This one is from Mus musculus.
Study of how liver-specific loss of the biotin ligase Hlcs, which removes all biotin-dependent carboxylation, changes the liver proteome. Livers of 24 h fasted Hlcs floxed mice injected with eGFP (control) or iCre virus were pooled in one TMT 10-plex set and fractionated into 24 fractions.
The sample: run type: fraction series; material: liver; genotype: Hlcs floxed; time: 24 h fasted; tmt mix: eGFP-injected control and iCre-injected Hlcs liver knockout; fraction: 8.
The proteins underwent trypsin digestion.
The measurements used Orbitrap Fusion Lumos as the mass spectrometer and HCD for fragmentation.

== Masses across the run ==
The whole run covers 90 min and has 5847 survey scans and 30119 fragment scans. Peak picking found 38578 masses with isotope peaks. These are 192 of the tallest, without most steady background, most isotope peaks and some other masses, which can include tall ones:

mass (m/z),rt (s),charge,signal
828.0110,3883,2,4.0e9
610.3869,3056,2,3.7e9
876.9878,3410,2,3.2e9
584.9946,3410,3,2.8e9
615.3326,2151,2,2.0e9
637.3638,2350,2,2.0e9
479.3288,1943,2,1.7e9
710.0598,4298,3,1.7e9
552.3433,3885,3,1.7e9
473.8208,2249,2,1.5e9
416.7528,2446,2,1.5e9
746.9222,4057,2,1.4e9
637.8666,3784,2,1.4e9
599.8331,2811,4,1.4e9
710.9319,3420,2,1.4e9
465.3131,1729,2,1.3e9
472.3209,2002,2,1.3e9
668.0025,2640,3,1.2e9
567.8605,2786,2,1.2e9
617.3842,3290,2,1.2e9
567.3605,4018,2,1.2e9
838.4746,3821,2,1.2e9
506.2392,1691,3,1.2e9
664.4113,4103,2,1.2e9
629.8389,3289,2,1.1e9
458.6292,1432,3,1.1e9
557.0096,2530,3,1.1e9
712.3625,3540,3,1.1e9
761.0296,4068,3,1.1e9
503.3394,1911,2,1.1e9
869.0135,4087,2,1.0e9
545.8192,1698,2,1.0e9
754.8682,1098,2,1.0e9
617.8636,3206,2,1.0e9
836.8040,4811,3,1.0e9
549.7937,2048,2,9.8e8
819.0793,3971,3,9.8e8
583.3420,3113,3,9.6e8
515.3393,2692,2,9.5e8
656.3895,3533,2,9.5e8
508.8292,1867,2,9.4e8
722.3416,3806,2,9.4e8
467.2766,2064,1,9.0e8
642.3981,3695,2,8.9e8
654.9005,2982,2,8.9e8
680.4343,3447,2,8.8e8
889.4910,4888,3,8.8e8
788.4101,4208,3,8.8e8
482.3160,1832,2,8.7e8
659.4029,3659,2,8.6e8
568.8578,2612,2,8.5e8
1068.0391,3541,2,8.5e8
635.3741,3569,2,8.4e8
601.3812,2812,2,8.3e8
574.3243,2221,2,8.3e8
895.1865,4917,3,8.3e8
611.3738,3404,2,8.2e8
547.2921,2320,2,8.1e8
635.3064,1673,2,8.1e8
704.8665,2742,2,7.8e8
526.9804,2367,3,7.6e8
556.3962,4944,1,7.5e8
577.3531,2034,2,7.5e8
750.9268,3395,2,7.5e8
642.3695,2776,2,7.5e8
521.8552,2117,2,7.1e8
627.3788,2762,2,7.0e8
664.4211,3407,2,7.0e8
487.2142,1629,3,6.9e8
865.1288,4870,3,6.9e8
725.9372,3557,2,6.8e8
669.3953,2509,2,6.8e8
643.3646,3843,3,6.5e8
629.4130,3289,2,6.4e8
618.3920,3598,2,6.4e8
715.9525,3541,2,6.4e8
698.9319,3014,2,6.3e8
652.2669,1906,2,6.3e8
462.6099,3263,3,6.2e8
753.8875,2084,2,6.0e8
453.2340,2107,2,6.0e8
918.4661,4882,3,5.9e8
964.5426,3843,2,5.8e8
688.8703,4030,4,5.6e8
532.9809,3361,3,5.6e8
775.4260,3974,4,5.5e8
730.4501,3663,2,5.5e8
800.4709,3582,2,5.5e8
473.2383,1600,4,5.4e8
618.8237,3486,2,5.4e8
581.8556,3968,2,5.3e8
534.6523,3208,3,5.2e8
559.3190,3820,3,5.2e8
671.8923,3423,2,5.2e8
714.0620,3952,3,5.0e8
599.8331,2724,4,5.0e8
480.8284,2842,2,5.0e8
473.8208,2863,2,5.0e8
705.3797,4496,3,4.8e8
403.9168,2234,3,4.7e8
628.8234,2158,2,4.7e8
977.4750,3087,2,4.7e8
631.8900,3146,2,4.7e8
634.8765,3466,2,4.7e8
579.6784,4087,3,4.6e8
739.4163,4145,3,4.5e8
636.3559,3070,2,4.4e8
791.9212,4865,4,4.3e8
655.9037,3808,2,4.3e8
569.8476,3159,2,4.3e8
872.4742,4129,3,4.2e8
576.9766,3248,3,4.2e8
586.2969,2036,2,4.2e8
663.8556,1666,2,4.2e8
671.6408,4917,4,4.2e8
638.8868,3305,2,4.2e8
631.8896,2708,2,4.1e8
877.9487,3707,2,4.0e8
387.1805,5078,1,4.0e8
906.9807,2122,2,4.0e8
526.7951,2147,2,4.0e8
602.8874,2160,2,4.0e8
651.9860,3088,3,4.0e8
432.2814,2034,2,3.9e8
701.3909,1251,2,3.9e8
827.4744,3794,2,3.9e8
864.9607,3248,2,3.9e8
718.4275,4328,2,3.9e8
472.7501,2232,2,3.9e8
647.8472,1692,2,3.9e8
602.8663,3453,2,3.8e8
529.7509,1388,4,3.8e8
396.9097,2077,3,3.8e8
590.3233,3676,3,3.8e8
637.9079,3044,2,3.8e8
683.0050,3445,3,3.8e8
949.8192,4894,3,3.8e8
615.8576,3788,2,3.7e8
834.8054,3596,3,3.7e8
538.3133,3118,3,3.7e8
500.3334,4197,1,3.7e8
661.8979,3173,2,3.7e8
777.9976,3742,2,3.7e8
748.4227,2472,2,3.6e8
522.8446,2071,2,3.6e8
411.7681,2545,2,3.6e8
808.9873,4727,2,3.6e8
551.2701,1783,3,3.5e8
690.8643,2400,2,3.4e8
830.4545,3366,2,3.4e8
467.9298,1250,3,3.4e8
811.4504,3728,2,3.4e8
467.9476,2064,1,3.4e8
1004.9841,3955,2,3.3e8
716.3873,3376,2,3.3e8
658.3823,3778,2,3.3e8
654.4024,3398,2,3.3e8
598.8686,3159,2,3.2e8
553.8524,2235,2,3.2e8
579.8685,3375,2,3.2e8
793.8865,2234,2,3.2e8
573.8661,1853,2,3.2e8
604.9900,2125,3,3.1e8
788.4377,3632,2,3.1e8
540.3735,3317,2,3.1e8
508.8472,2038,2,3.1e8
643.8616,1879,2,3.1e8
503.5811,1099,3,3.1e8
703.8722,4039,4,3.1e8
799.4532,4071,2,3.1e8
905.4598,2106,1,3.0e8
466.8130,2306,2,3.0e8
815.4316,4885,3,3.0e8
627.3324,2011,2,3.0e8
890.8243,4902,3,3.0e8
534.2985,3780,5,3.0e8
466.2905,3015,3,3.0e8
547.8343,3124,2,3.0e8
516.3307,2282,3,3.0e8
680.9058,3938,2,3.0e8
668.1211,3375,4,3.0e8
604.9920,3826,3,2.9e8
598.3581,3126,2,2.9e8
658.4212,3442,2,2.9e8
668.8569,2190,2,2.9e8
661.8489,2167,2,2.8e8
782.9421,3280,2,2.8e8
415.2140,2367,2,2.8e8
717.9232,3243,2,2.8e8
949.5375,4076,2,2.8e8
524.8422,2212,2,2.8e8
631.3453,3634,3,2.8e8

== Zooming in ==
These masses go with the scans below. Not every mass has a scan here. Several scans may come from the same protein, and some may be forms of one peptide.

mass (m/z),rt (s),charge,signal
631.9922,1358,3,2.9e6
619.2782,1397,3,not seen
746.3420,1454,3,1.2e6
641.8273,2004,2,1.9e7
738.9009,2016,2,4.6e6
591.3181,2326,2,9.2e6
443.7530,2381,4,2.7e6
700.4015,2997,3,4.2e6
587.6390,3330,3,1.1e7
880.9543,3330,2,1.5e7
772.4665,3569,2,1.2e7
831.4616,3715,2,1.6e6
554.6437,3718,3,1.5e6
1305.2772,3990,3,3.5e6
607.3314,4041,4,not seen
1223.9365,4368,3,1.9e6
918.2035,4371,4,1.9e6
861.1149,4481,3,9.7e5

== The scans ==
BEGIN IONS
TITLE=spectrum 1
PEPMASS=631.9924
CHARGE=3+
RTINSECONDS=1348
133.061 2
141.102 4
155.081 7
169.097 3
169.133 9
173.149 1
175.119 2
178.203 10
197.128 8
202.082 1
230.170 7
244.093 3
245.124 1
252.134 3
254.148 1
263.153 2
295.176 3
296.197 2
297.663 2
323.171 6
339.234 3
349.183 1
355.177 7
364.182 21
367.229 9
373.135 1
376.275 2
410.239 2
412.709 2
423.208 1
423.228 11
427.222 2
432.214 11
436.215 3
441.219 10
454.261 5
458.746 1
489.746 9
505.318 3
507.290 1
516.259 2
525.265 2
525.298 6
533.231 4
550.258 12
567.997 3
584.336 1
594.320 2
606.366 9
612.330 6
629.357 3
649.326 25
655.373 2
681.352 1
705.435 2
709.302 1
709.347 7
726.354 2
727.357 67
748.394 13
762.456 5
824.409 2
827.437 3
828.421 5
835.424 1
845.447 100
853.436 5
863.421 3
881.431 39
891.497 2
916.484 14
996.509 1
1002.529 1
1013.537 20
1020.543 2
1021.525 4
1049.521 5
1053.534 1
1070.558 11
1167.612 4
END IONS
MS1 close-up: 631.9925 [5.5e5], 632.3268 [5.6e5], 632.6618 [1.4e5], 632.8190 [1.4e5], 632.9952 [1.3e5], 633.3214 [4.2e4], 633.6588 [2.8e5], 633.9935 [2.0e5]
Best match: (tmt)-HSASDPGPAPVVNSSSR
Est. probability: 99%
Alternative assignments: none in contention
Protein: Transport and Golgi organization protein 1 homolog (Mia3, Q8BI84)
Fragment ions: internal PA-CO at 141.102, internal PG at 155.081, internal PA at 169.097, internal PV-CO at 169.133, y1 at 175.119, internal PV at 197.128, internal NS at 202.082, tag ion at 230.170, y2-NH3 at 245.124, internal PGP at 252.134, b3-H2O²⁺ at 254.148, b3²⁺ at 263.153, internal PVV at 296.197, b4-H2O²⁺ at 297.663, internal PGPA at 323.171, a1 at 339.234, y3 at 349.183, b5-H2O²⁺ at 355.177, b5²⁺ at 364.182, b1 at 367.229, internal PVVN at 410.239, b6²⁺ at 412.709, y8²⁺ at 423.228, b7-H2O²⁺ at 432.214, y4 at 436.215, b7²⁺ at 441.219, b2 at 454.261, y9²⁺ at 458.746, b8²⁺ at 489.746, b3-H2O at 507.290, b9-H2O²⁺ at 516.259, b9²⁺ at 525.265, b3 at 525.298, y5-NH3 at 533.231, y5 at 550.258, a4 at 584.336, b4-H2O at 594.320, b4 at 612.330, y6 at 649.326, b5-H2O at 709.347, b5 at 727.357, y7 at 748.394, b6 at 824.409, y8-H2O at 827.437, y8-NH3 at 828.421, y8 at 845.447, a7 at 853.436, b7-H2O at 863.421, b7 at 881.431, y9 at 916.484, y10-NH3 at 996.509, y10 at 1013.537, a9 at 1021.525, b9 at 1049.521, y11-NH3 at 1053.534, y11 at 1070.558, y12 at 1167.612

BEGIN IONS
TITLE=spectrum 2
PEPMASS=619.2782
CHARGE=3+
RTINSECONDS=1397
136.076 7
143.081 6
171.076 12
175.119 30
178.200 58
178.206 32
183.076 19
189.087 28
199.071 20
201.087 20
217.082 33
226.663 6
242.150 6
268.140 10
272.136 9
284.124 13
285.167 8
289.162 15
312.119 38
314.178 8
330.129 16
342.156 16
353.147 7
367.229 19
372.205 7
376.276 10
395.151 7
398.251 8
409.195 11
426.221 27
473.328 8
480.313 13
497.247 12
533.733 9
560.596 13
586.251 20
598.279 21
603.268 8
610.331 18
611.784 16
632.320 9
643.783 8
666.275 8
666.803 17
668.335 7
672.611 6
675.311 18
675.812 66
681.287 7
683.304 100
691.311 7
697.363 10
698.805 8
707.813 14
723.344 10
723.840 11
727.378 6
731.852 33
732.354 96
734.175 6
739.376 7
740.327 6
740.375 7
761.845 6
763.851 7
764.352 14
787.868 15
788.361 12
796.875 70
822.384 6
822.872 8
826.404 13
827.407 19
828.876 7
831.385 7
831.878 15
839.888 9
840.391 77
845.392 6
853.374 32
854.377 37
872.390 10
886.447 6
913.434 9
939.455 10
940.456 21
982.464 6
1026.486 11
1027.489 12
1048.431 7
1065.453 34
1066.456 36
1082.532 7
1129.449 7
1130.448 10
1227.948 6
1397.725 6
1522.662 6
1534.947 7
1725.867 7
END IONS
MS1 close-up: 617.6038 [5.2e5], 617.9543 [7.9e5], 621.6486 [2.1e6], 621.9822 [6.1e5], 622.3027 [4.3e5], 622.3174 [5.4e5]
Best match: (ac)-ASELQRPDSM(ox)PC(cam)HNR
Est. probability: 99%
Alternative assignments: none in contention
Protein: Uracil phosphoribosyltransferase homolog (Uprt, B1AVZ0)
Fragment ions: y1 at 175.119, b2-H2O at 183.076, b2 at 201.087, y2-NH3 at 272.136, y2 at 289.162, b3-H2O at 312.119, b3 at 330.129, y5²⁺ at 342.156, internal PC(cam)H at 395.151, internal LQR at 398.251, y3-NH3 at 409.195, y3 at 426.221, internal QRPD at 497.247, y4 at 586.251, y5-NH3 at 666.275, y5 at 683.304, b6 at 727.378, y12-CH4SO²⁺ at 731.852, y12²⁺ at 763.851, y7-CH4SO at 853.374, b8 at 939.455, b9 at 1026.486, b9 M+1 at 1027.489, y9-CH4SO at 1065.453, y9-CH4SO M+1 at 1066.456, y9 at 1129.449, y9 M+1 at 1130.448

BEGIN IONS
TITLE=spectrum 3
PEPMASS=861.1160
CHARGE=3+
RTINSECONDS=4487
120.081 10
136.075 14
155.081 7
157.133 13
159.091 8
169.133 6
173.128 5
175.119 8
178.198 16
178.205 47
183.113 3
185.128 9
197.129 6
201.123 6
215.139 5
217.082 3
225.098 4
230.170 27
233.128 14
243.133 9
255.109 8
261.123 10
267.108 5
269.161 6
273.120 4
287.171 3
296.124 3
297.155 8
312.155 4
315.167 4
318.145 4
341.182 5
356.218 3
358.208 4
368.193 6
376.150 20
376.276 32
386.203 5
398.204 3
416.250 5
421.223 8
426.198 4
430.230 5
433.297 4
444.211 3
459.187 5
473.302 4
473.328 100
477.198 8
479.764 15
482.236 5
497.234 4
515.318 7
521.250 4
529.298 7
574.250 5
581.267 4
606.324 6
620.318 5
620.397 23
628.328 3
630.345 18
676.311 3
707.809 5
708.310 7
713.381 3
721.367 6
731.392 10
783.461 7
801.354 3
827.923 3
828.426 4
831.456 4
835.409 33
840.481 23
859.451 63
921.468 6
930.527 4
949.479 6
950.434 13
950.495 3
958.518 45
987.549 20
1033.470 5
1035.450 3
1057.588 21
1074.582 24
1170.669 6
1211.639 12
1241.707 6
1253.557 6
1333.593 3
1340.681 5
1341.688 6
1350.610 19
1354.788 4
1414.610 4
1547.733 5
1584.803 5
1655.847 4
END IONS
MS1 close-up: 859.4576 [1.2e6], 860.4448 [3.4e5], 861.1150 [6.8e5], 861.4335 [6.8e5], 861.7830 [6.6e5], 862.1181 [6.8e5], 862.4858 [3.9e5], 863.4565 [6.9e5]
Best match: LAGGSLELWAGSVEHSFGYFPK(tmt)
Est. probability: 99%
Alternative assignments: none in contention
Protein: Transport and Golgi organization protein 1 homolog (Mia3, Q8BI84)
Fragment ions: F immonium at 120.081, Y immonium at 136.075, a2 at 157.133, W immonium at 159.091, b2 at 185.128, tag ion at 230.170, internal AGGS at 273.120, internal GGSL at 315.167, internal LEL at 356.218, a5 at 358.208, b5-H2O at 368.193, y1 at 376.276, b5 at 386.203, y2 at 473.328, y8²⁺ at 606.324, y3 at 620.397, b7 at 628.328, y4 at 783.461, y13²⁺ at 827.923, y13²⁺ M+1 at 828.426, y5 at 840.481, y6 at 987.549, y7 at 1074.582, y8 at 1211.639, y9 at 1340.681, y9 M+1 at 1341.688

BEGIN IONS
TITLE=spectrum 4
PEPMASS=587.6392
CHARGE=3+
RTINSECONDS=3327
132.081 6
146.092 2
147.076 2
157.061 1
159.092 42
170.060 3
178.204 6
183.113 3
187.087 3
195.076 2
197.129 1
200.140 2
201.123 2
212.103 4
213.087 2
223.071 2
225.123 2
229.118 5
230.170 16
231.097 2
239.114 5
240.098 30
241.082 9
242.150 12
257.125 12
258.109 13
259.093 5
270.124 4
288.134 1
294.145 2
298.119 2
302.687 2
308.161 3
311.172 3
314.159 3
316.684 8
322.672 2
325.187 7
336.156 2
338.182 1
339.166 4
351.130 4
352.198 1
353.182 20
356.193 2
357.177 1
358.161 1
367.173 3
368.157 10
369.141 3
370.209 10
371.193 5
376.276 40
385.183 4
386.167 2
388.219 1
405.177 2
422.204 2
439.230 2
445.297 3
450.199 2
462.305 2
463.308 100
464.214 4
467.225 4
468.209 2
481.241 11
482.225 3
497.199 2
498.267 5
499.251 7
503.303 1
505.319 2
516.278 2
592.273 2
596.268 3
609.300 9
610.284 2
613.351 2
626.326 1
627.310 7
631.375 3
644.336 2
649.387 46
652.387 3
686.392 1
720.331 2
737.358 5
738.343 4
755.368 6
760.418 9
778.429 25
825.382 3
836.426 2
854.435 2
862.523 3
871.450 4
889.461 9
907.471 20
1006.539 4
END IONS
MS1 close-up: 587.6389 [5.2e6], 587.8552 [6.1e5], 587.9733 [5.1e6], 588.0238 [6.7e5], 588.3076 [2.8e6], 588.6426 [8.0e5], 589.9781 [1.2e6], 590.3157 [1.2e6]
Best match: EQLQQQVEEWSK(tmt)
Est. probability: 99%
Alternative assignments: none in contention
Protein: Transport and Golgi organization protein 1 homolog (Mia3, Q8BI84)
Fragment ions: W immonium at 159.092, internal VE-CO at 201.123, internal VE at 229.118, tag ion at 230.170, internal EE-CO at 231.097, b2-H2O at 240.098, b2-NH3 at 241.082, internal QL at 242.150, internal QQ at 257.125, b2 at 258.109, internal EE at 259.093, y3-NH3²⁺ at 316.684, internal QVE-H2O at 339.166, b3-H2O at 353.182, internal QQV at 356.193, internal QVE at 357.177, internal VEE at 358.161, internal QLQ at 370.209, b3 at 371.193, y1 at 376.276, internal QQQ at 385.183, y2-H2O at 445.297, y2 at 463.308, b4-H2O at 481.241, b4-NH3 at 482.225, internal QLQQ at 498.267, b4 at 499.251, b5-H2O at 609.300, b5-NH3 at 610.284, b5 at 627.310, y3-H2O at 631.375, y3 at 649.387, b6-H2O at 737.358, b6-NH3 at 738.343, b6 at 755.368, y4-H2O at 760.418, y4 at 778.429, b7-H2O at 836.426, b7 at 854.435, y5-H2O at 889.461, y5 at 907.471, y6 at 1006.539

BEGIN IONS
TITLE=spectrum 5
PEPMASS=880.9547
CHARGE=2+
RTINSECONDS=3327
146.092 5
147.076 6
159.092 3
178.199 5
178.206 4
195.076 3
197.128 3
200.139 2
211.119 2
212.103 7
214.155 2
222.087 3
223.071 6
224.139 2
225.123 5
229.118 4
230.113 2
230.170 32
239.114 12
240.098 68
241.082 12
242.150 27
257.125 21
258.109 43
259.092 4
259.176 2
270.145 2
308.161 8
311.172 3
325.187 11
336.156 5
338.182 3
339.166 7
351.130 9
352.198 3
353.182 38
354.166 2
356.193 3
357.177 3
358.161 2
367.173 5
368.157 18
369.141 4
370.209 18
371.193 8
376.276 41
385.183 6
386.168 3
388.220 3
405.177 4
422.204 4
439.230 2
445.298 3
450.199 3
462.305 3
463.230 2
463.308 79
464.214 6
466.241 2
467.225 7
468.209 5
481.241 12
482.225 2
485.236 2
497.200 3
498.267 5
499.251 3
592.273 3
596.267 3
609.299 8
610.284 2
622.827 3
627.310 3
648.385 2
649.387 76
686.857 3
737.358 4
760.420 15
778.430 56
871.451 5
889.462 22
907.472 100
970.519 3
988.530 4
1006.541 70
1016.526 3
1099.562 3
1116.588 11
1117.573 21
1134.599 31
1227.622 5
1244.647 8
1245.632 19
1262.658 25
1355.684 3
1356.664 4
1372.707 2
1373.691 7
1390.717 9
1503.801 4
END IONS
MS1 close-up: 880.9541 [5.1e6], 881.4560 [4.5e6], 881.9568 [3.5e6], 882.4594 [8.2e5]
The same neutral mass as scan 4, in a different charge state and at about the same time. The peaks in common include scan 4's b4, b5, y1, y2, y3, y4, y5 and y6.
Best match: EQLQQQVEEWSK(tmt)
Est. probability: 99%
Alternative assignments: none in contention
Protein: Transport and Golgi organization protein 1 homolog (Mia3, Q8BI84)
Fragment ions: W immonium at 159.092, internal QL-CO at 214.155, internal VE at 229.118, a2 at 230.113, tag ion at 230.170, b2-H2O at 240.098, b2-NH3 at 241.082, internal QL at 242.150, internal QQ at 257.125, b2 at 258.109, internal EE at 259.092, internal QVE-H2O at 339.166, b3-H2O at 353.182, b3-NH3 at 354.166, internal QQV at 356.193, internal QVE at 357.177, internal VEE at 358.161, internal QLQ at 370.209, b3 at 371.193, y1 at 376.276, internal QQQ at 385.183, y2-H2O at 445.298, y2 at 463.308, b4-H2O at 481.241, b4-NH3 at 482.225, internal QQVE at 485.236, internal QLQQ at 498.267, b4 at 499.251, b5-H2O at 609.299, b5-NH3 at 610.284, y8-H2O²⁺ at 622.827, b5 at 627.310, y3 at 649.387, y9-H2O²⁺ at 686.857, b6-H2O at 737.358, y4-H2O at 760.420, y4 at 778.430, y5-H2O at 889.462, y5 at 907.472, y6-H2O at 988.530, y6 at 1006.541, y7-H2O at 1116.588, y7-NH3 at 1117.573, y7 at 1134.599, y8-H2O at 1244.647, y8-NH3 at 1245.632, y8 at 1262.658, y9-H2O at 1372.707, y9-NH3 at 1373.691, y9 at 1390.717, y10 at 1503.801

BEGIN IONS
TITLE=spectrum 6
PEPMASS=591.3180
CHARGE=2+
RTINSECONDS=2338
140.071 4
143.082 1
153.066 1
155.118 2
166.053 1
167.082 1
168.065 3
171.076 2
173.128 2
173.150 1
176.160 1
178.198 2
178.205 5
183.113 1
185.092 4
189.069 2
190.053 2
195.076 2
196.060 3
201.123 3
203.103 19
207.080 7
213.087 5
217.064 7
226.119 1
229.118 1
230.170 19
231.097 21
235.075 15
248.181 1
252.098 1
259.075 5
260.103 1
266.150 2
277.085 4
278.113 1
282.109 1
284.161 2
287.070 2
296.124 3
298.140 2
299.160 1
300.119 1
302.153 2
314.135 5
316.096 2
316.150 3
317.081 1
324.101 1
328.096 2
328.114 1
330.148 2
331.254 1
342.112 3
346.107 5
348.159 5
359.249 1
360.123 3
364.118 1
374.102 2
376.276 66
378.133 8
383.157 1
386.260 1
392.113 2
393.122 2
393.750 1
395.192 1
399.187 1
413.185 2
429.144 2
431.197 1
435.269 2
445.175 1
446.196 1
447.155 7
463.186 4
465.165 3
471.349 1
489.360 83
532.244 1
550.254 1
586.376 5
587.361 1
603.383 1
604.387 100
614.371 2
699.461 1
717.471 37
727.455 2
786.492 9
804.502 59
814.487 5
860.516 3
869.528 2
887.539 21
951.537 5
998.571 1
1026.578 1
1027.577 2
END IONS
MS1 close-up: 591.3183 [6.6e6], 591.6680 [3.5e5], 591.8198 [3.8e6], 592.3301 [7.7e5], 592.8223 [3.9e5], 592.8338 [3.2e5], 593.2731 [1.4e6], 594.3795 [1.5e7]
Best match: TEM(ox)SLDLK(tmt)
Est. probability: 99%
Alternative assignments: none in contention
Protein: Transport and Golgi organization protein 1 homolog (Mia3, Q8BI84)
Fragment ions: internal SL-CO at 173.128, internal SL-H2O at 183.113, internal SL at 201.123, a2 at 203.103, internal M(ox)S-CO at 207.080, b2-H2O at 213.087, internal M(ox)S-H2O at 217.064, internal LD at 229.118, tag ion at 230.170, b2 at 231.097, internal M(ox)S at 235.075, internal EM(ox)-H2O at 259.075, internal EM(ox) at 277.085, internal SLD-H2O at 298.140, b3-CH4SO at 314.135, internal SLD at 316.150, internal M(ox)SL-H2O at 330.148, internal EM(ox)S-H2O at 346.107, internal M(ox)SL at 348.159, y1-NH3 at 359.249, b3-H2O at 360.123, internal EM(ox)S at 364.118, y1 at 376.276, b3 at 378.133, y5-H2O²⁺ at 393.750, b4-H2O at 447.155, internal M(ox)SLD at 463.186, b4 at 465.165, y2-H2O at 471.349, y2 at 489.360, y3-H2O at 586.376, y3-NH3 at 587.361, y3 at 604.387, y4-H2O at 699.461, y4 at 717.471, y5-H2O at 786.492, y5 at 804.502, y6-CH4SO at 887.539, y6 at 951.537

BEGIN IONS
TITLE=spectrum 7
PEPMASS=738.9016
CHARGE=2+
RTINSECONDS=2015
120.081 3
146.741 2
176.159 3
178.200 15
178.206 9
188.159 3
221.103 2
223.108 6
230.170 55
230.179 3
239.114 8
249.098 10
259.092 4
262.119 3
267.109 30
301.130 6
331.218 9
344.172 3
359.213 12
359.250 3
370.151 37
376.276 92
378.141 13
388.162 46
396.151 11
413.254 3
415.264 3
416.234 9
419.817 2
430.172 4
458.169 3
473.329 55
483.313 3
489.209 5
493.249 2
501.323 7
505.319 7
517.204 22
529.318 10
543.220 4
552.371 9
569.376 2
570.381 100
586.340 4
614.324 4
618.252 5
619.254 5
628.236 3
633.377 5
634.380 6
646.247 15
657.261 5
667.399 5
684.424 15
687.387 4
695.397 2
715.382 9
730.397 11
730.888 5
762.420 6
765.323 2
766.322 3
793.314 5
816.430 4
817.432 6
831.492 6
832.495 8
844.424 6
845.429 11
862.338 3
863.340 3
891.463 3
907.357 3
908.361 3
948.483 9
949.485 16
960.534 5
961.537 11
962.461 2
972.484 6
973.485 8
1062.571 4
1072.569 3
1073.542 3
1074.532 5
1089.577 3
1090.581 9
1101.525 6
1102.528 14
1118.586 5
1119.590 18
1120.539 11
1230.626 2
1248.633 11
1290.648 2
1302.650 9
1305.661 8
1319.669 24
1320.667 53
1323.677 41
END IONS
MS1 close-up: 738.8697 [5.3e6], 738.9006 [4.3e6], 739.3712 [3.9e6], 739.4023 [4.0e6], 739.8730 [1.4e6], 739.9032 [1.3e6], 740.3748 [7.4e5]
Best match: (tmt)-EGLGEEQEK(tmt)
Est. probability: 99%
Alternative assignments: none in contention
Protein: Sterol O-acyltransferase 2 (Soat2, O88908)
Fragment ions: tag ion at 230.170, a1 at 331.218, b1 at 359.213, y1-NH3 at 359.250, y1 at 376.276, b2 at 416.234, a3 at 501.323, y2 at 505.319, b3 at 529.318, b4 at 586.340, y3 at 633.377, a5 at 687.387, b5 at 715.382, y4 at 762.420, a6 at 816.430, b6 at 844.424, y5 at 891.463, y6 at 948.483, b7 at 972.484, b8 at 1101.525, y8 at 1118.586

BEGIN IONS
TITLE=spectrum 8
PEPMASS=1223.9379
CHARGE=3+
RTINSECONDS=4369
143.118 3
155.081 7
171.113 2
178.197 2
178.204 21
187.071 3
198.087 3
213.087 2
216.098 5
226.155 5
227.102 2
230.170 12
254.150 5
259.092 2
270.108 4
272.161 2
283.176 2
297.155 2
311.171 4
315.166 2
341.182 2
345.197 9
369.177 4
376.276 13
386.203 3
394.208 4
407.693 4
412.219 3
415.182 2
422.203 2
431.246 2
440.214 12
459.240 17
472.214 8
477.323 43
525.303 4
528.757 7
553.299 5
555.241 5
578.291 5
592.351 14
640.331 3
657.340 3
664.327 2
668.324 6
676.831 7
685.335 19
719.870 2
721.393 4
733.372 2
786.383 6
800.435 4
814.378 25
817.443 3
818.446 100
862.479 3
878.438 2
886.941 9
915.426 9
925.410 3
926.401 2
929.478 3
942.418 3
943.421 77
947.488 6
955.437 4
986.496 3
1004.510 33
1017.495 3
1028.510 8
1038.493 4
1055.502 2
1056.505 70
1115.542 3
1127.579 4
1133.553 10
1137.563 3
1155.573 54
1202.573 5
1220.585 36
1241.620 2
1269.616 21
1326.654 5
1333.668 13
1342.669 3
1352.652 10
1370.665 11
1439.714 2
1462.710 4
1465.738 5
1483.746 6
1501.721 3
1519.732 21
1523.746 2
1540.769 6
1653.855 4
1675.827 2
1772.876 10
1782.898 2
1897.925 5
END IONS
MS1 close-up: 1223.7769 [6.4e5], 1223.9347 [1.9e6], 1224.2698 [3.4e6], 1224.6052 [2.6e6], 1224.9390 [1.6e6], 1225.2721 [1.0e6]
Best match: (tmt)-DNPEEELVNTLGLEDPGVGEISEGEPEDTK(tmt)
Est. probability: 99%
Alternative assignments: none in contention
Protein: Transport and Golgi organization protein 1 homolog (Mia3, Q8BI84)
Fragment ions: internal LG-CO at 143.118, internal PG at 155.081, internal LG at 171.113, internal GE at 187.071, internal NT-H2O at 198.087, internal DP at 213.087, internal NT at 216.098, internal PE at 227.102, tag ion at 230.170, internal PGV at 254.150, internal EE at 259.092, internal DPG at 270.108, internal TLG at 272.161, internal VNT-H2O at 297.155, internal PGVG at 311.171, internal VNT at 315.166, b1 at 345.197, internal DPGV at 369.177, y1 at 376.276, internal NTLG at 386.203, internal GLED at 415.182, a2 at 431.246, internal PGVGE at 440.214, b2 at 459.240, y2 at 477.323, internal PGVGEI at 553.299, y3 at 592.351, a4 at 657.340, b4 at 685.335, y4 at 721.393, a5 at 786.383, y5-H2O at 800.435, b5 at 814.378, y5 at 818.446, y15²⁺ at 886.941, a6 at 915.426, b6-H2O at 925.410, b6-NH3 at 926.401, y6-H2O at 929.478, b6 at 943.421, y6 at 947.488, y7-H2O at 986.496, y7 at 1004.510, a7 at 1028.510, b7-H2O at 1038.493, b7 at 1056.505, y8-H2O at 1115.542, a8 at 1127.579, y8 at 1133.553, b8-H2O at 1137.563, b8 at 1155.573, y9-H2O at 1202.573, y9 at 1220.585, a9 at 1241.620, b9 at 1269.616, y10 at 1333.668, a10 at 1342.669, b10-H2O at 1352.652, b10 at 1370.665, y11 at 1462.710, b11-H2O at 1465.738, b11 at 1483.746, y12-H2O at 1501.721, y12 at 1519.732, b12-NH3 at 1523.746, b12 at 1540.769, b13 at 1653.855, y14 at 1675.827, y15 at 1772.876, b14 at 1782.898, b15 at 1897.925

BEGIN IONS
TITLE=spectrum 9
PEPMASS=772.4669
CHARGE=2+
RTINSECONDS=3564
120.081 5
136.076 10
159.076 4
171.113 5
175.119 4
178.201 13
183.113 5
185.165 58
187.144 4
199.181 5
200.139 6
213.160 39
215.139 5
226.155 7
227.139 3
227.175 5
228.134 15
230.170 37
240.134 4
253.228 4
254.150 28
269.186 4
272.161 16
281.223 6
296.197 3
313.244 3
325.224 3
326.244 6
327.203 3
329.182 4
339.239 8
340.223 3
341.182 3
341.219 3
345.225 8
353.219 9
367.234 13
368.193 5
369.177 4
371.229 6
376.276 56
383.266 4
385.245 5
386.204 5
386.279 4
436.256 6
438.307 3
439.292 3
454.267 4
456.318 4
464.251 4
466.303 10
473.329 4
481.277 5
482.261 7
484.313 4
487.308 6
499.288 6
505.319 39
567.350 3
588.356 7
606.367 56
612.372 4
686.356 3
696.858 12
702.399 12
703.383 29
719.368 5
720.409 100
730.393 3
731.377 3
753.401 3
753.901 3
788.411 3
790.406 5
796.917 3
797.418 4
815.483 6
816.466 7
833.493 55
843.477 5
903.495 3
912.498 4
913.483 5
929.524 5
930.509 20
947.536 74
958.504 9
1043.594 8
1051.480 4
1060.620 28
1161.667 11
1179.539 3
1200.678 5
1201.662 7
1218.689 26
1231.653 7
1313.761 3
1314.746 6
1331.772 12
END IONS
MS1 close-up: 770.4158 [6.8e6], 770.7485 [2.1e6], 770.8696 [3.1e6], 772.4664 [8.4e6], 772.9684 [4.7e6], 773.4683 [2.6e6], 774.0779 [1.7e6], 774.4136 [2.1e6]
Best match: VILGTLNLNTEK(tmt)
Est. probability: 99%
Alternative assignments: none in contention
Protein: Transport and Golgi organization protein 1 homolog (Mia3, Q8BI84)
Fragment ions: internal GT at 159.076, internal LG at 171.113, a2 at 185.165, internal TL-CO at 187.144, internal IL-CO at 199.181, internal LN-CO at 200.139, b2 at 213.160, internal TL at 215.139, internal IL at 227.175, internal LN at 228.134, tag ion at 230.170, internal LGT-H2O at 254.150, internal LGT at 272.161, b3 at 326.244, internal TLN at 329.182, internal LNL at 341.219, y1 at 376.276, b4 at 383.266, internal ILGT at 385.245, internal GTLN at 386.204, a5 at 456.318, b5-H2O at 466.303, b5 at 484.313, y2-H2O at 487.308, y2 at 505.319, y3-H2O at 588.356, y3 at 606.367, y4-H2O at 702.399, y4-NH3 at 703.383, y4 at 720.409, y5-H2O at 815.483, y5-NH3 at 816.466, y5 at 833.493, y6-H2O at 929.524, y6-NH3 at 930.509, y6 at 947.536, y7-NH3 at 1043.594, y7 at 1060.620, y8 at 1161.667, y9-H2O at 1200.678, y9-NH3 at 1201.662, y9 at 1218.689, y10-H2O at 1313.761, y10-NH3 at 1314.746, y10 at 1331.772

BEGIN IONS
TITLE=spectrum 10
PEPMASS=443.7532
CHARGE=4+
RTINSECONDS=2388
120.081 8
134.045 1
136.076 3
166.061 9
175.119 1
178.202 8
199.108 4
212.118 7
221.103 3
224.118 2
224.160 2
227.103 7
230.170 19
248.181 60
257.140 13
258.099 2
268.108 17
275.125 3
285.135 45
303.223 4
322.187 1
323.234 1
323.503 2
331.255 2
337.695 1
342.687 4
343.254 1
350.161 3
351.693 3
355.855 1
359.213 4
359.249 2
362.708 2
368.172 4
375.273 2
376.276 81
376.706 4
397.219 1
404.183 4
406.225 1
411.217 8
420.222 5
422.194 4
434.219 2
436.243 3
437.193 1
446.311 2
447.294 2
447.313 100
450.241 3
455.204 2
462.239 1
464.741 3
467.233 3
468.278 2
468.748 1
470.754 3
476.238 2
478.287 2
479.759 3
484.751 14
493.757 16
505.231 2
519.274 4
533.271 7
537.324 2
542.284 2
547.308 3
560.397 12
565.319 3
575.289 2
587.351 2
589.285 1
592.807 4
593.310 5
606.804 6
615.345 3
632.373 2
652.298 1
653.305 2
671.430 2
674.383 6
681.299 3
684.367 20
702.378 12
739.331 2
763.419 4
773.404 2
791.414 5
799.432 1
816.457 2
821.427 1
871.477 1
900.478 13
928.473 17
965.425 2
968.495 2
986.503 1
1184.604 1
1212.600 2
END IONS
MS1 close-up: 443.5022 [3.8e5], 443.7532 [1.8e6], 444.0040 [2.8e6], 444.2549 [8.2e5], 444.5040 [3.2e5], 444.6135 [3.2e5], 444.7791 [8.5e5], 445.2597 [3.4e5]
Best match: (tmt)-FHHTFSPEIAK(tmt)
Est. probability: 99%
Alternative assignments: none in contention
Protein: Protein disulfide-isomerase A4 (Pdia4, P08003)
Fragment ions: F immonium at 120.081, y2²⁺ at 224.160, tag ion at 230.170, y1-NH3 at 359.249, y1 at 376.276, b4²⁺ at 376.706, y2 at 447.313, b5²⁺ at 450.241, b6-H2O²⁺ at 484.751, b6²⁺ at 493.757, b7²⁺ at 542.284, y3 at 560.397, b8²⁺ at 606.804, y4-H2O at 671.430, b6-H2O at 968.495, b6 at 986.503, a8 at 1184.604, b8 at 1212.600

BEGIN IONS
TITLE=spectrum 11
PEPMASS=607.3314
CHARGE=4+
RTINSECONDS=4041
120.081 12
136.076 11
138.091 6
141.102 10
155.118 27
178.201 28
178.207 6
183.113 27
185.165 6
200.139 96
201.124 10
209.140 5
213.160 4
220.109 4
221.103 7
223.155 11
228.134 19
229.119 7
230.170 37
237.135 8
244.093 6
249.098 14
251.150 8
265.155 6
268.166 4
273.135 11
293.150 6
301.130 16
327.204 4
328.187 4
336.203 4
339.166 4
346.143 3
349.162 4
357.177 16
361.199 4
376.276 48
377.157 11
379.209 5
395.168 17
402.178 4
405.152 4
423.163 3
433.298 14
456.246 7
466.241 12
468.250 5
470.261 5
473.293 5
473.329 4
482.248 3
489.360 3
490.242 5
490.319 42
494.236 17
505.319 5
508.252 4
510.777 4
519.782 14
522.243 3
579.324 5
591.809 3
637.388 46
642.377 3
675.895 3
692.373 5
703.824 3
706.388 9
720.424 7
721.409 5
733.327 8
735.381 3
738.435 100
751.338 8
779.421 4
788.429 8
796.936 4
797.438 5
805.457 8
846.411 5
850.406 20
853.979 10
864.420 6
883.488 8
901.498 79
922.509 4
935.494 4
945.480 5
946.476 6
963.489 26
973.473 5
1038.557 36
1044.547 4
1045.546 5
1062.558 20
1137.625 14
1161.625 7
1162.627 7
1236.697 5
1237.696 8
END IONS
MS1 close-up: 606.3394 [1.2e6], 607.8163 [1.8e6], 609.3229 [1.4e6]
Best match: NLVEQHIQDIVVHYTFNK(tmt)
Est. probability: 99%
Alternative assignments: none in contention
Protein: Dolichyl-diphosphooligosaccharide--protein glycosyltransferase subunit 1 (Rpn1, Q91YQ5)
Fragment ions: F immonium at 120.081, Y immonium at 136.076, internal LV-CO at 185.165, a2 at 200.139, internal VE-CO at 201.124, internal VH-CO at 209.140, internal LV at 213.160, internal HI-CO at 223.155, b2 at 228.134, internal VE at 229.119, tag ion at 230.170, internal VH at 237.135, internal QD at 244.093, internal HI at 251.150, internal HY-CO at 273.135, internal HY at 301.130, b3 at 327.204, internal DIV at 328.187, internal VVH at 336.203, internal VEQ-H2O at 339.166, internal VEQ at 357.177, y1 at 376.276, internal EQH-H2O at 377.157, internal QHI at 379.209, internal EQH at 395.168, internal HYT at 402.178, b4 at 456.246, internal LVEQ at 470.261, y2-NH3 at 473.293, y2 at 490.319, internal VEQH at 494.236, internal EQHI at 508.252, y6-H2O²⁺ at 510.777, y6²⁺ at 519.782, y3 at 637.388, y4-H2O at 720.424, y4-NH3 at 721.409, y4 at 738.435, y11-NH3²⁺ at 788.429, y11²⁺ at 796.936, y11²⁺ M+1 at 797.438, y5-H2O at 883.488, y5 at 901.498, b8-NH3 at 945.480, b8-NH3 M+1 at 946.476, y6 at 1038.557, y7 at 1137.625, y8 at 1236.697

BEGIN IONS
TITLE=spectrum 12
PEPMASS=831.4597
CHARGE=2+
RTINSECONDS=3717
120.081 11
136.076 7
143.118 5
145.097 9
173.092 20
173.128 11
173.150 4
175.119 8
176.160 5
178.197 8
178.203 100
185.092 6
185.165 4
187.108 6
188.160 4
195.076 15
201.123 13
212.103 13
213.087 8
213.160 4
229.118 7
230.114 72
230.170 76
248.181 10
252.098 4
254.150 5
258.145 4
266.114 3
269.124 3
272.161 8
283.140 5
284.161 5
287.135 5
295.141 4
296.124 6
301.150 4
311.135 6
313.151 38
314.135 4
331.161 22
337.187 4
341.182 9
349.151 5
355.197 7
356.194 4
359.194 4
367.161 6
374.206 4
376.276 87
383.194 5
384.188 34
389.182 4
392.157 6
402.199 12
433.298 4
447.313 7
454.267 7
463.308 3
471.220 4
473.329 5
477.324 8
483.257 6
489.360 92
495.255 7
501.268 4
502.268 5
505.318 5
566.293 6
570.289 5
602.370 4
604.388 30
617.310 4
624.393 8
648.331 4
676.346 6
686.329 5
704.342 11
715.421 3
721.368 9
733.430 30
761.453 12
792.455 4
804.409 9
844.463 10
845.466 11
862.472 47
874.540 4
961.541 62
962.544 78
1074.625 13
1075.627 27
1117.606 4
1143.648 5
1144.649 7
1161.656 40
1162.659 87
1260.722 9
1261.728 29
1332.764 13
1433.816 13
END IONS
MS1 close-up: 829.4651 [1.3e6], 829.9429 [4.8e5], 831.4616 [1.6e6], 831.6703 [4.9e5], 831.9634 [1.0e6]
Best match: TQTAVSIVEEDLK(tmt)
Est. probability: 99%
Alternative assignments: none in contention
Protein: Transport and Golgi organization protein 1 homolog (Mia3, Q8BI84)
Fragment ions: internal TA-CO at 145.097, internal TA at 173.092, internal SI-CO at 173.128, internal IV-CO at 185.165, internal VS at 187.108, internal SI at 201.123, b2-H2O at 212.103, b2-NH3 at 213.087, internal IV at 213.160, internal VE at 229.118, b2 at 230.114, tag ion at 230.170, internal TAV-H2O at 254.150, internal AVS at 258.145, internal TAV at 272.161, internal QTA-H2O at 283.140, internal QTA at 301.150, b3-H2O at 313.151, b3-NH3 at 314.135, b3 at 331.161, internal TAVS at 359.194, a4 at 374.206, y1 at 376.276, b4-H2O at 384.188, b4 at 402.199, b5-H2O at 483.257, y2 at 489.360, b5 at 501.268, b6-H2O at 570.289, y3 at 604.388, y4-H2O at 715.421, y4 at 733.430, y5-H2O at 844.463, y5 at 862.472, y6 at 961.541, y7 at 1074.625, y8-H2O at 1143.648, y8 at 1161.656, y9 at 1260.722

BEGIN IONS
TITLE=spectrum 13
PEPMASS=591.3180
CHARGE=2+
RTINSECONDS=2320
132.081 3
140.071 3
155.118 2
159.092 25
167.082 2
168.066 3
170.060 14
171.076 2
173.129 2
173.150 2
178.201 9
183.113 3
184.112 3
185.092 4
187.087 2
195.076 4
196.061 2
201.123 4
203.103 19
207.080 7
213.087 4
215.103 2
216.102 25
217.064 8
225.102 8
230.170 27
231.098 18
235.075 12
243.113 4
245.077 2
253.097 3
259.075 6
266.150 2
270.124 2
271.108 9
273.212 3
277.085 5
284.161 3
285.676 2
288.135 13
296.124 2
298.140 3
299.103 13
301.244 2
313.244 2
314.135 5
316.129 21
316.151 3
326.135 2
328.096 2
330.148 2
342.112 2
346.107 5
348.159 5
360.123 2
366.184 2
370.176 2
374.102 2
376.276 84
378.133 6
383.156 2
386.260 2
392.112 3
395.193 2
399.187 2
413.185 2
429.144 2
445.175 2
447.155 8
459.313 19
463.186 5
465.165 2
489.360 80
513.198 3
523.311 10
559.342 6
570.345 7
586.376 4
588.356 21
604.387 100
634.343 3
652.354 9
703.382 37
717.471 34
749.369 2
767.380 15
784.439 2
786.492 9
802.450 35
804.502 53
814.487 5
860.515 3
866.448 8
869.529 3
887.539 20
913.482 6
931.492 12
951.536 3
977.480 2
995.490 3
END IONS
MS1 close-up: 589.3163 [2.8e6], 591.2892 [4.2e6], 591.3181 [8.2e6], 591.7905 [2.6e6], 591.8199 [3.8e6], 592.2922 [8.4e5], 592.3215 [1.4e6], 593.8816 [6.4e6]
Same precursor as scan 6 and at about the same time. Recurring here: that scan's b3, b4, y1, y2, y3, y4, y5 and y6.
Best match: TEM(ox)SLDLK(tmt)
Est. probability: 99%
Alternative assignments: none in contention
Protein: Transport and Golgi organization protein 1 homolog (Mia3, Q8BI84)
Fragment ions: internal SL-CO at 173.129, internal SL-H2O at 183.113, internal SL at 201.123, a2 at 203.103, internal M(ox)S-CO at 207.080, b2-H2O at 213.087, internal M(ox)S-H2O at 217.064, tag ion at 230.170, b2 at 231.098, internal M(ox)S at 235.075, internal EM(ox)-H2O at 259.075, internal EM(ox) at 277.085, internal SLD-H2O at 298.140, b3-CH4SO at 314.135, internal SLD at 316.151, internal M(ox)SL-H2O at 330.148, internal M(ox)SL at 348.159, b3-H2O at 360.123, y1 at 376.276, b3 at 378.133, b4-H2O at 447.155, internal M(ox)SLD at 463.186, b4 at 465.165, y2 at 489.360, y3-H2O at 586.376, y3 at 604.387, y4 at 717.471, y5-H2O at 786.492, y5 at 804.502, y6-CH4SO at 887.539, y6 at 951.536

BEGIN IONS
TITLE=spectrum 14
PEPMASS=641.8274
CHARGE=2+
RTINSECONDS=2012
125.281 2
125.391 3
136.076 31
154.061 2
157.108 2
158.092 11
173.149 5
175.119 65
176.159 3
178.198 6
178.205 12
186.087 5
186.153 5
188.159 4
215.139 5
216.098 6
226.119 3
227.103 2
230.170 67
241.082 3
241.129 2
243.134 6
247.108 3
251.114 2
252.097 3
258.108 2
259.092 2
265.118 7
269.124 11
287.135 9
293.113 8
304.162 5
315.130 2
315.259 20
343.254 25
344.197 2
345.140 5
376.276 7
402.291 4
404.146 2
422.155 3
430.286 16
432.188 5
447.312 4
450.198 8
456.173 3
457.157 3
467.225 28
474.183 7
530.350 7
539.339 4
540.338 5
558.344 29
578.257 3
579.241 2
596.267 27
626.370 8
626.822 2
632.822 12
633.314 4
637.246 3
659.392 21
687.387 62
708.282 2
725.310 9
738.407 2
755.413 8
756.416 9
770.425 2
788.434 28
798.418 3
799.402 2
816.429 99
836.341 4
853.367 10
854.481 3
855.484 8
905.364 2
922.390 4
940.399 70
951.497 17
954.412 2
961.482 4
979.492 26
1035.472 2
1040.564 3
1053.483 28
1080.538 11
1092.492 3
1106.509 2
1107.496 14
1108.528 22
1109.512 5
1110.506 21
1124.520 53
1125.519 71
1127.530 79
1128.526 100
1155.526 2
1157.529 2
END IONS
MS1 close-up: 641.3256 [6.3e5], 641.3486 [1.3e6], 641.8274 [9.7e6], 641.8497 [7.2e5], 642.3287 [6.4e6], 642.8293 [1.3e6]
Best match: (tmt)-LSQEEYER
Est. probability: 99%
Alternative assignments: none in contention
Protein: Transport and Golgi organization protein 1 homolog (Mia3, Q8BI84)
Fragment ions: Y immonium at 136.076, y1-H2O at 157.108, y1-NH3 at 158.092, y1 at 175.119, internal SQ at 216.098, tag ion at 230.170, internal EE-H2O at 241.082, internal QE at 258.108, internal EE at 259.092, internal EY-CO at 265.118, y2-NH3 at 287.135, internal EY at 293.113, y2 at 304.162, a1 at 315.259, b1 at 343.254, internal SQE at 345.140, a2 at 402.291, internal EEY-H2O at 404.146, internal EEY at 422.155, b2 at 430.286, y3-NH3 at 450.198, y3 at 467.225, internal SQEE at 474.183, a3 at 530.350, b3-H2O at 540.338, b3 at 558.344, y4-H2O at 578.257, y4-NH3 at 579.241, y4 at 596.267, precursor-H2O²⁺ at 632.822, precursor-NH3²⁺ at 633.314, a4 at 659.392, b4 at 687.387, y5-NH3 at 708.282, y5 at 725.310, a5 at 788.434, b5-H2O at 798.418, b5-NH3 at 799.402, b5 at 816.429, y6-NH3 at 836.341, y6 at 853.367, y7-H2O at 922.390, y7 at 940.399, a6 at 951.497, b6-H2O at 961.482, b6 at 979.492, a7 at 1080.538, b7 at 1108.528

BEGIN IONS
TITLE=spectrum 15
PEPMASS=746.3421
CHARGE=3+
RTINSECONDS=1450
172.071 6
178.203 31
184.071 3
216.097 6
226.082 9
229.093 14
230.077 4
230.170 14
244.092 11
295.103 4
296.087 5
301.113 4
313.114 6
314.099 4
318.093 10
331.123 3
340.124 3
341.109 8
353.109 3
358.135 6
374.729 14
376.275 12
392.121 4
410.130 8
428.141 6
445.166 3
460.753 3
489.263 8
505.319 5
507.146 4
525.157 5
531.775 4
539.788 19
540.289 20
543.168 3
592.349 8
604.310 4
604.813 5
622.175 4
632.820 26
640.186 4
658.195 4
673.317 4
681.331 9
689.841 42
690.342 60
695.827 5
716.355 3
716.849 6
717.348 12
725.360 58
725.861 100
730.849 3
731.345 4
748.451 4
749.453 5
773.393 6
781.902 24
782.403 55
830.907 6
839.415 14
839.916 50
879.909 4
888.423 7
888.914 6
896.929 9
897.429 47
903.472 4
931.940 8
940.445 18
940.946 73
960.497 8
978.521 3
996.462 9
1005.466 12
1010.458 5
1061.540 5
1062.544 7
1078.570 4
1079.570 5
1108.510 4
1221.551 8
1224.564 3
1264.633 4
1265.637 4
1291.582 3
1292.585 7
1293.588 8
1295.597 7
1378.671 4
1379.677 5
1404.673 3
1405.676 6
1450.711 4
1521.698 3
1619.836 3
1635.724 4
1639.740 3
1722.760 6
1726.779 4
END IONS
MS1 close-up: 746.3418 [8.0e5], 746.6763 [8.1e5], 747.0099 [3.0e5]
Best match: GGNESDDLANGETGGDRSEK(tmt)
Est. probability: 99%
Alternative assignments: none in contention
Protein: Transport and Golgi organization protein 1 homolog (Mia3, Q8BI84)
Fragment ions: internal TGG at 216.097, b3 at 229.093, internal GGD at 230.077, tag ion at 230.170, internal GNE at 301.113, internal NES-H2O at 313.114, internal SDD at 318.093, internal NES at 331.123, b4-H2O at 340.124, b4-NH3 at 341.109, b4 at 358.135, y4²⁺ at 374.729, y1 at 376.275, b5-NH3 at 428.141, b5 at 445.166, y6²⁺ at 460.753, y7²⁺ at 489.263, y2 at 505.319, y8²⁺ at 539.788, y8²⁺ M+1 at 540.289, b6-NH3 at 543.168, y3 at 592.349, y9²⁺ at 604.310, y9²⁺ M+1 at 604.813, y10²⁺ at 632.820, b7-NH3 at 658.195, y11-NH3²⁺ at 681.331, y11²⁺ at 689.841, y11²⁺ M+1 at 690.342, y12-H2O²⁺ at 716.355, y12-NH3²⁺ at 716.849, y12²⁺ at 725.360, y12²⁺ M+1 at 725.861, y4 at 748.451, y13-NH3²⁺ at 773.393, y13²⁺ at 781.902, y14-NH3²⁺ at 830.907, y14²⁺ at 839.415, y15-NH3²⁺ at 888.423, y15²⁺ at 896.929, y6-NH3 at 903.472, y16-NH3²⁺ at 931.940, y16²⁺ at 940.445, y7-NH3 at 960.497, y17-NH3²⁺ at 996.462, y8-NH3 at 1061.540, y8 at 1078.570, y8 M+1 at 1079.570, y10 at 1264.633, y10 M+1 at 1265.637, y11 at 1378.671, y11 M+1 at 1379.677

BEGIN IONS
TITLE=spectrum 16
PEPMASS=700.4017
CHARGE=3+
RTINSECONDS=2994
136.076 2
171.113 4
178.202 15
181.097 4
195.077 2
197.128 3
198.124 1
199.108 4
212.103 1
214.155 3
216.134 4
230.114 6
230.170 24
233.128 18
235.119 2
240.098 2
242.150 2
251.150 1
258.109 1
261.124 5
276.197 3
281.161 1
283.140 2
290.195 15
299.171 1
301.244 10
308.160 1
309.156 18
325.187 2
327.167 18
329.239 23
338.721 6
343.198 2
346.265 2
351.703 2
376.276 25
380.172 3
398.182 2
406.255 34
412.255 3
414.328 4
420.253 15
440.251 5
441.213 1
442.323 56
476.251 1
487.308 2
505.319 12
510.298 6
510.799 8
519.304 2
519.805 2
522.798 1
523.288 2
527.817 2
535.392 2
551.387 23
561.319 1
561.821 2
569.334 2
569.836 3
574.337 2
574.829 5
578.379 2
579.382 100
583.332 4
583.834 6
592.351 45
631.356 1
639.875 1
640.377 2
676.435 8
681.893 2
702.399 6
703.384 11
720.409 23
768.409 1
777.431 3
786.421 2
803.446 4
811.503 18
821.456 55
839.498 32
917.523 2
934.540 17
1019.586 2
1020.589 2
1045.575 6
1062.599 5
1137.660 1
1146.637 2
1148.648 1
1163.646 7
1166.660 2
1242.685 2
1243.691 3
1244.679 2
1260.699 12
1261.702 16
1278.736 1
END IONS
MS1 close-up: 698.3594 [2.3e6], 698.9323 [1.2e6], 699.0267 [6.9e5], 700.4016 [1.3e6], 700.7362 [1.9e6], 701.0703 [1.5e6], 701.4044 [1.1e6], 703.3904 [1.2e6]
Best match: (tmt)-VLHPYPTQITQSEK(tmt)
Est. probability: 99%
Alternative assignments: none in contention
Protein: Dolichyl-diphosphooligosaccharide--protein glycosyltransferase subunit 1 (Rpn1, Q91YQ5)
Fragment ions: Y immonium at 136.076, internal PT-CO at 171.113, internal PT-H2O at 181.097, internal PT at 199.108, internal TQ-H2O at 212.103, internal QI-CO at 214.155, internal TQ at 230.114, tag ion at 230.170, internal PY-CO at 233.128, internal HP at 235.119, internal QI at 242.150, internal LH at 251.150, internal PY at 261.124, b3²⁺ at 290.195, a1 at 301.244, internal PTQ-H2O at 309.156, internal TQI-H2O at 325.187, internal PTQ at 327.167, b1 at 329.239, b4²⁺ at 338.721, internal TQI at 343.198, y4-H2O²⁺ at 351.703, y1 at 376.276, internal HPY at 398.182, a2 at 414.328, b5²⁺ at 420.253, internal PTQI at 440.251, b2 at 442.323, y2-H2O at 487.308, y2 at 505.319, b7-H2O²⁺ at 510.298, b7²⁺ at 519.304, b7²⁺ M+1 at 519.805, y7-H2O²⁺ at 522.798, y7-NH3²⁺ at 523.288, a3 at 551.387, y3-H2O at 574.337, b3 at 579.382, b8²⁺ at 583.332, y3 at 592.351, b9-NH3²⁺ at 631.356, b9²⁺ at 639.875, b4 at 676.435, y4-H2O at 702.399, y4-NH3 at 703.384, y4 at 720.409, y5-H2O at 803.446, a5 at 811.503, y5 at 821.456, b5 at 839.498, y6 at 934.540, b7-H2O at 1019.586, b7-H2O M+1 at 1020.589, y7-NH3 at 1045.575, y7 at 1062.599, y8 at 1163.646, y9-H2O at 1242.685, y9 at 1260.699, y9 M+1 at 1261.702, b9 at 1278.736

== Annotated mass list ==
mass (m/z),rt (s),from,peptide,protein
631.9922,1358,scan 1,(tmt)-HSASDPGPAPVVNSSSR,Mia3
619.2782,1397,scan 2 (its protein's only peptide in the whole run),(ac)-ASELQRPDSM(ox)PC(cam)HNR,Uprt (rests on one peptide)
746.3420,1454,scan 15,GGNESDDLANGETGGDRSEK(tmt),Mia3
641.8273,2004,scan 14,(tmt)-LSQEEYER,Mia3
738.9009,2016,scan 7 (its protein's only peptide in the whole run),(tmt)-EGLGEEQEK(tmt),Soat2 (rests on one peptide)
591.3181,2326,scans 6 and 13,TEM(ox)SLDLK(tmt),Mia3
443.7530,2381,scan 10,(tmt)-FHHTFSPEIAK(tmt),Pdia4
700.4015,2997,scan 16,(tmt)-VLHPYPTQITQSEK(tmt),Rpn1
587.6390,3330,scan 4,EQLQQQVEEWSK(tmt),Mia3
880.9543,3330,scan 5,EQLQQQVEEWSK(tmt),Mia3
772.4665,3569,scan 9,VILGTLNLNTEK(tmt),Mia3
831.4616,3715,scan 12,TQTAVSIVEEDLK(tmt),Mia3
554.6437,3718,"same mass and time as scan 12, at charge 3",TQTAVSIVEEDLK(tmt),Mia3
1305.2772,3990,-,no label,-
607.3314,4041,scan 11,NLVEQHIQDIVVHYTFNK(tmt),Rpn1
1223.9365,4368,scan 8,(tmt)-DNPEEELVNTLGLEDPGVGEISEGEPEDTK(tmt),Mia3
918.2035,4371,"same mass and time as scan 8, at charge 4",(tmt)-DNPEEELVNTLGLEDPGVGEISEGEPEDTK(tmt),Mia3
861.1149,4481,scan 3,LAGGSLELWAGSVEHSFGYFPK(tmt),Mia3

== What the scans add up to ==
- Scans 1, 3, 4, 5, 6, 8, 9, 12, 13, 14 and 15: 9 peptides of Transport and Golgi organization protein 1 homolog (Mia3, Q8BI84). These scans cover residues 78-99, 271-278, 742-753, 835-864, 1388-1399, 1454-1473, 1487-1499, 1565-1572 and 1751-1767 of its 1930 residues.
- Scans 11 and 16: 2 peptides of Dolichyl-diphosphooligosaccharide--protein glycosyltransferase subunit 1 (Rpn1, Q91YQ5). These scans cover residues 139-152 and 416-433 of its 608 residues.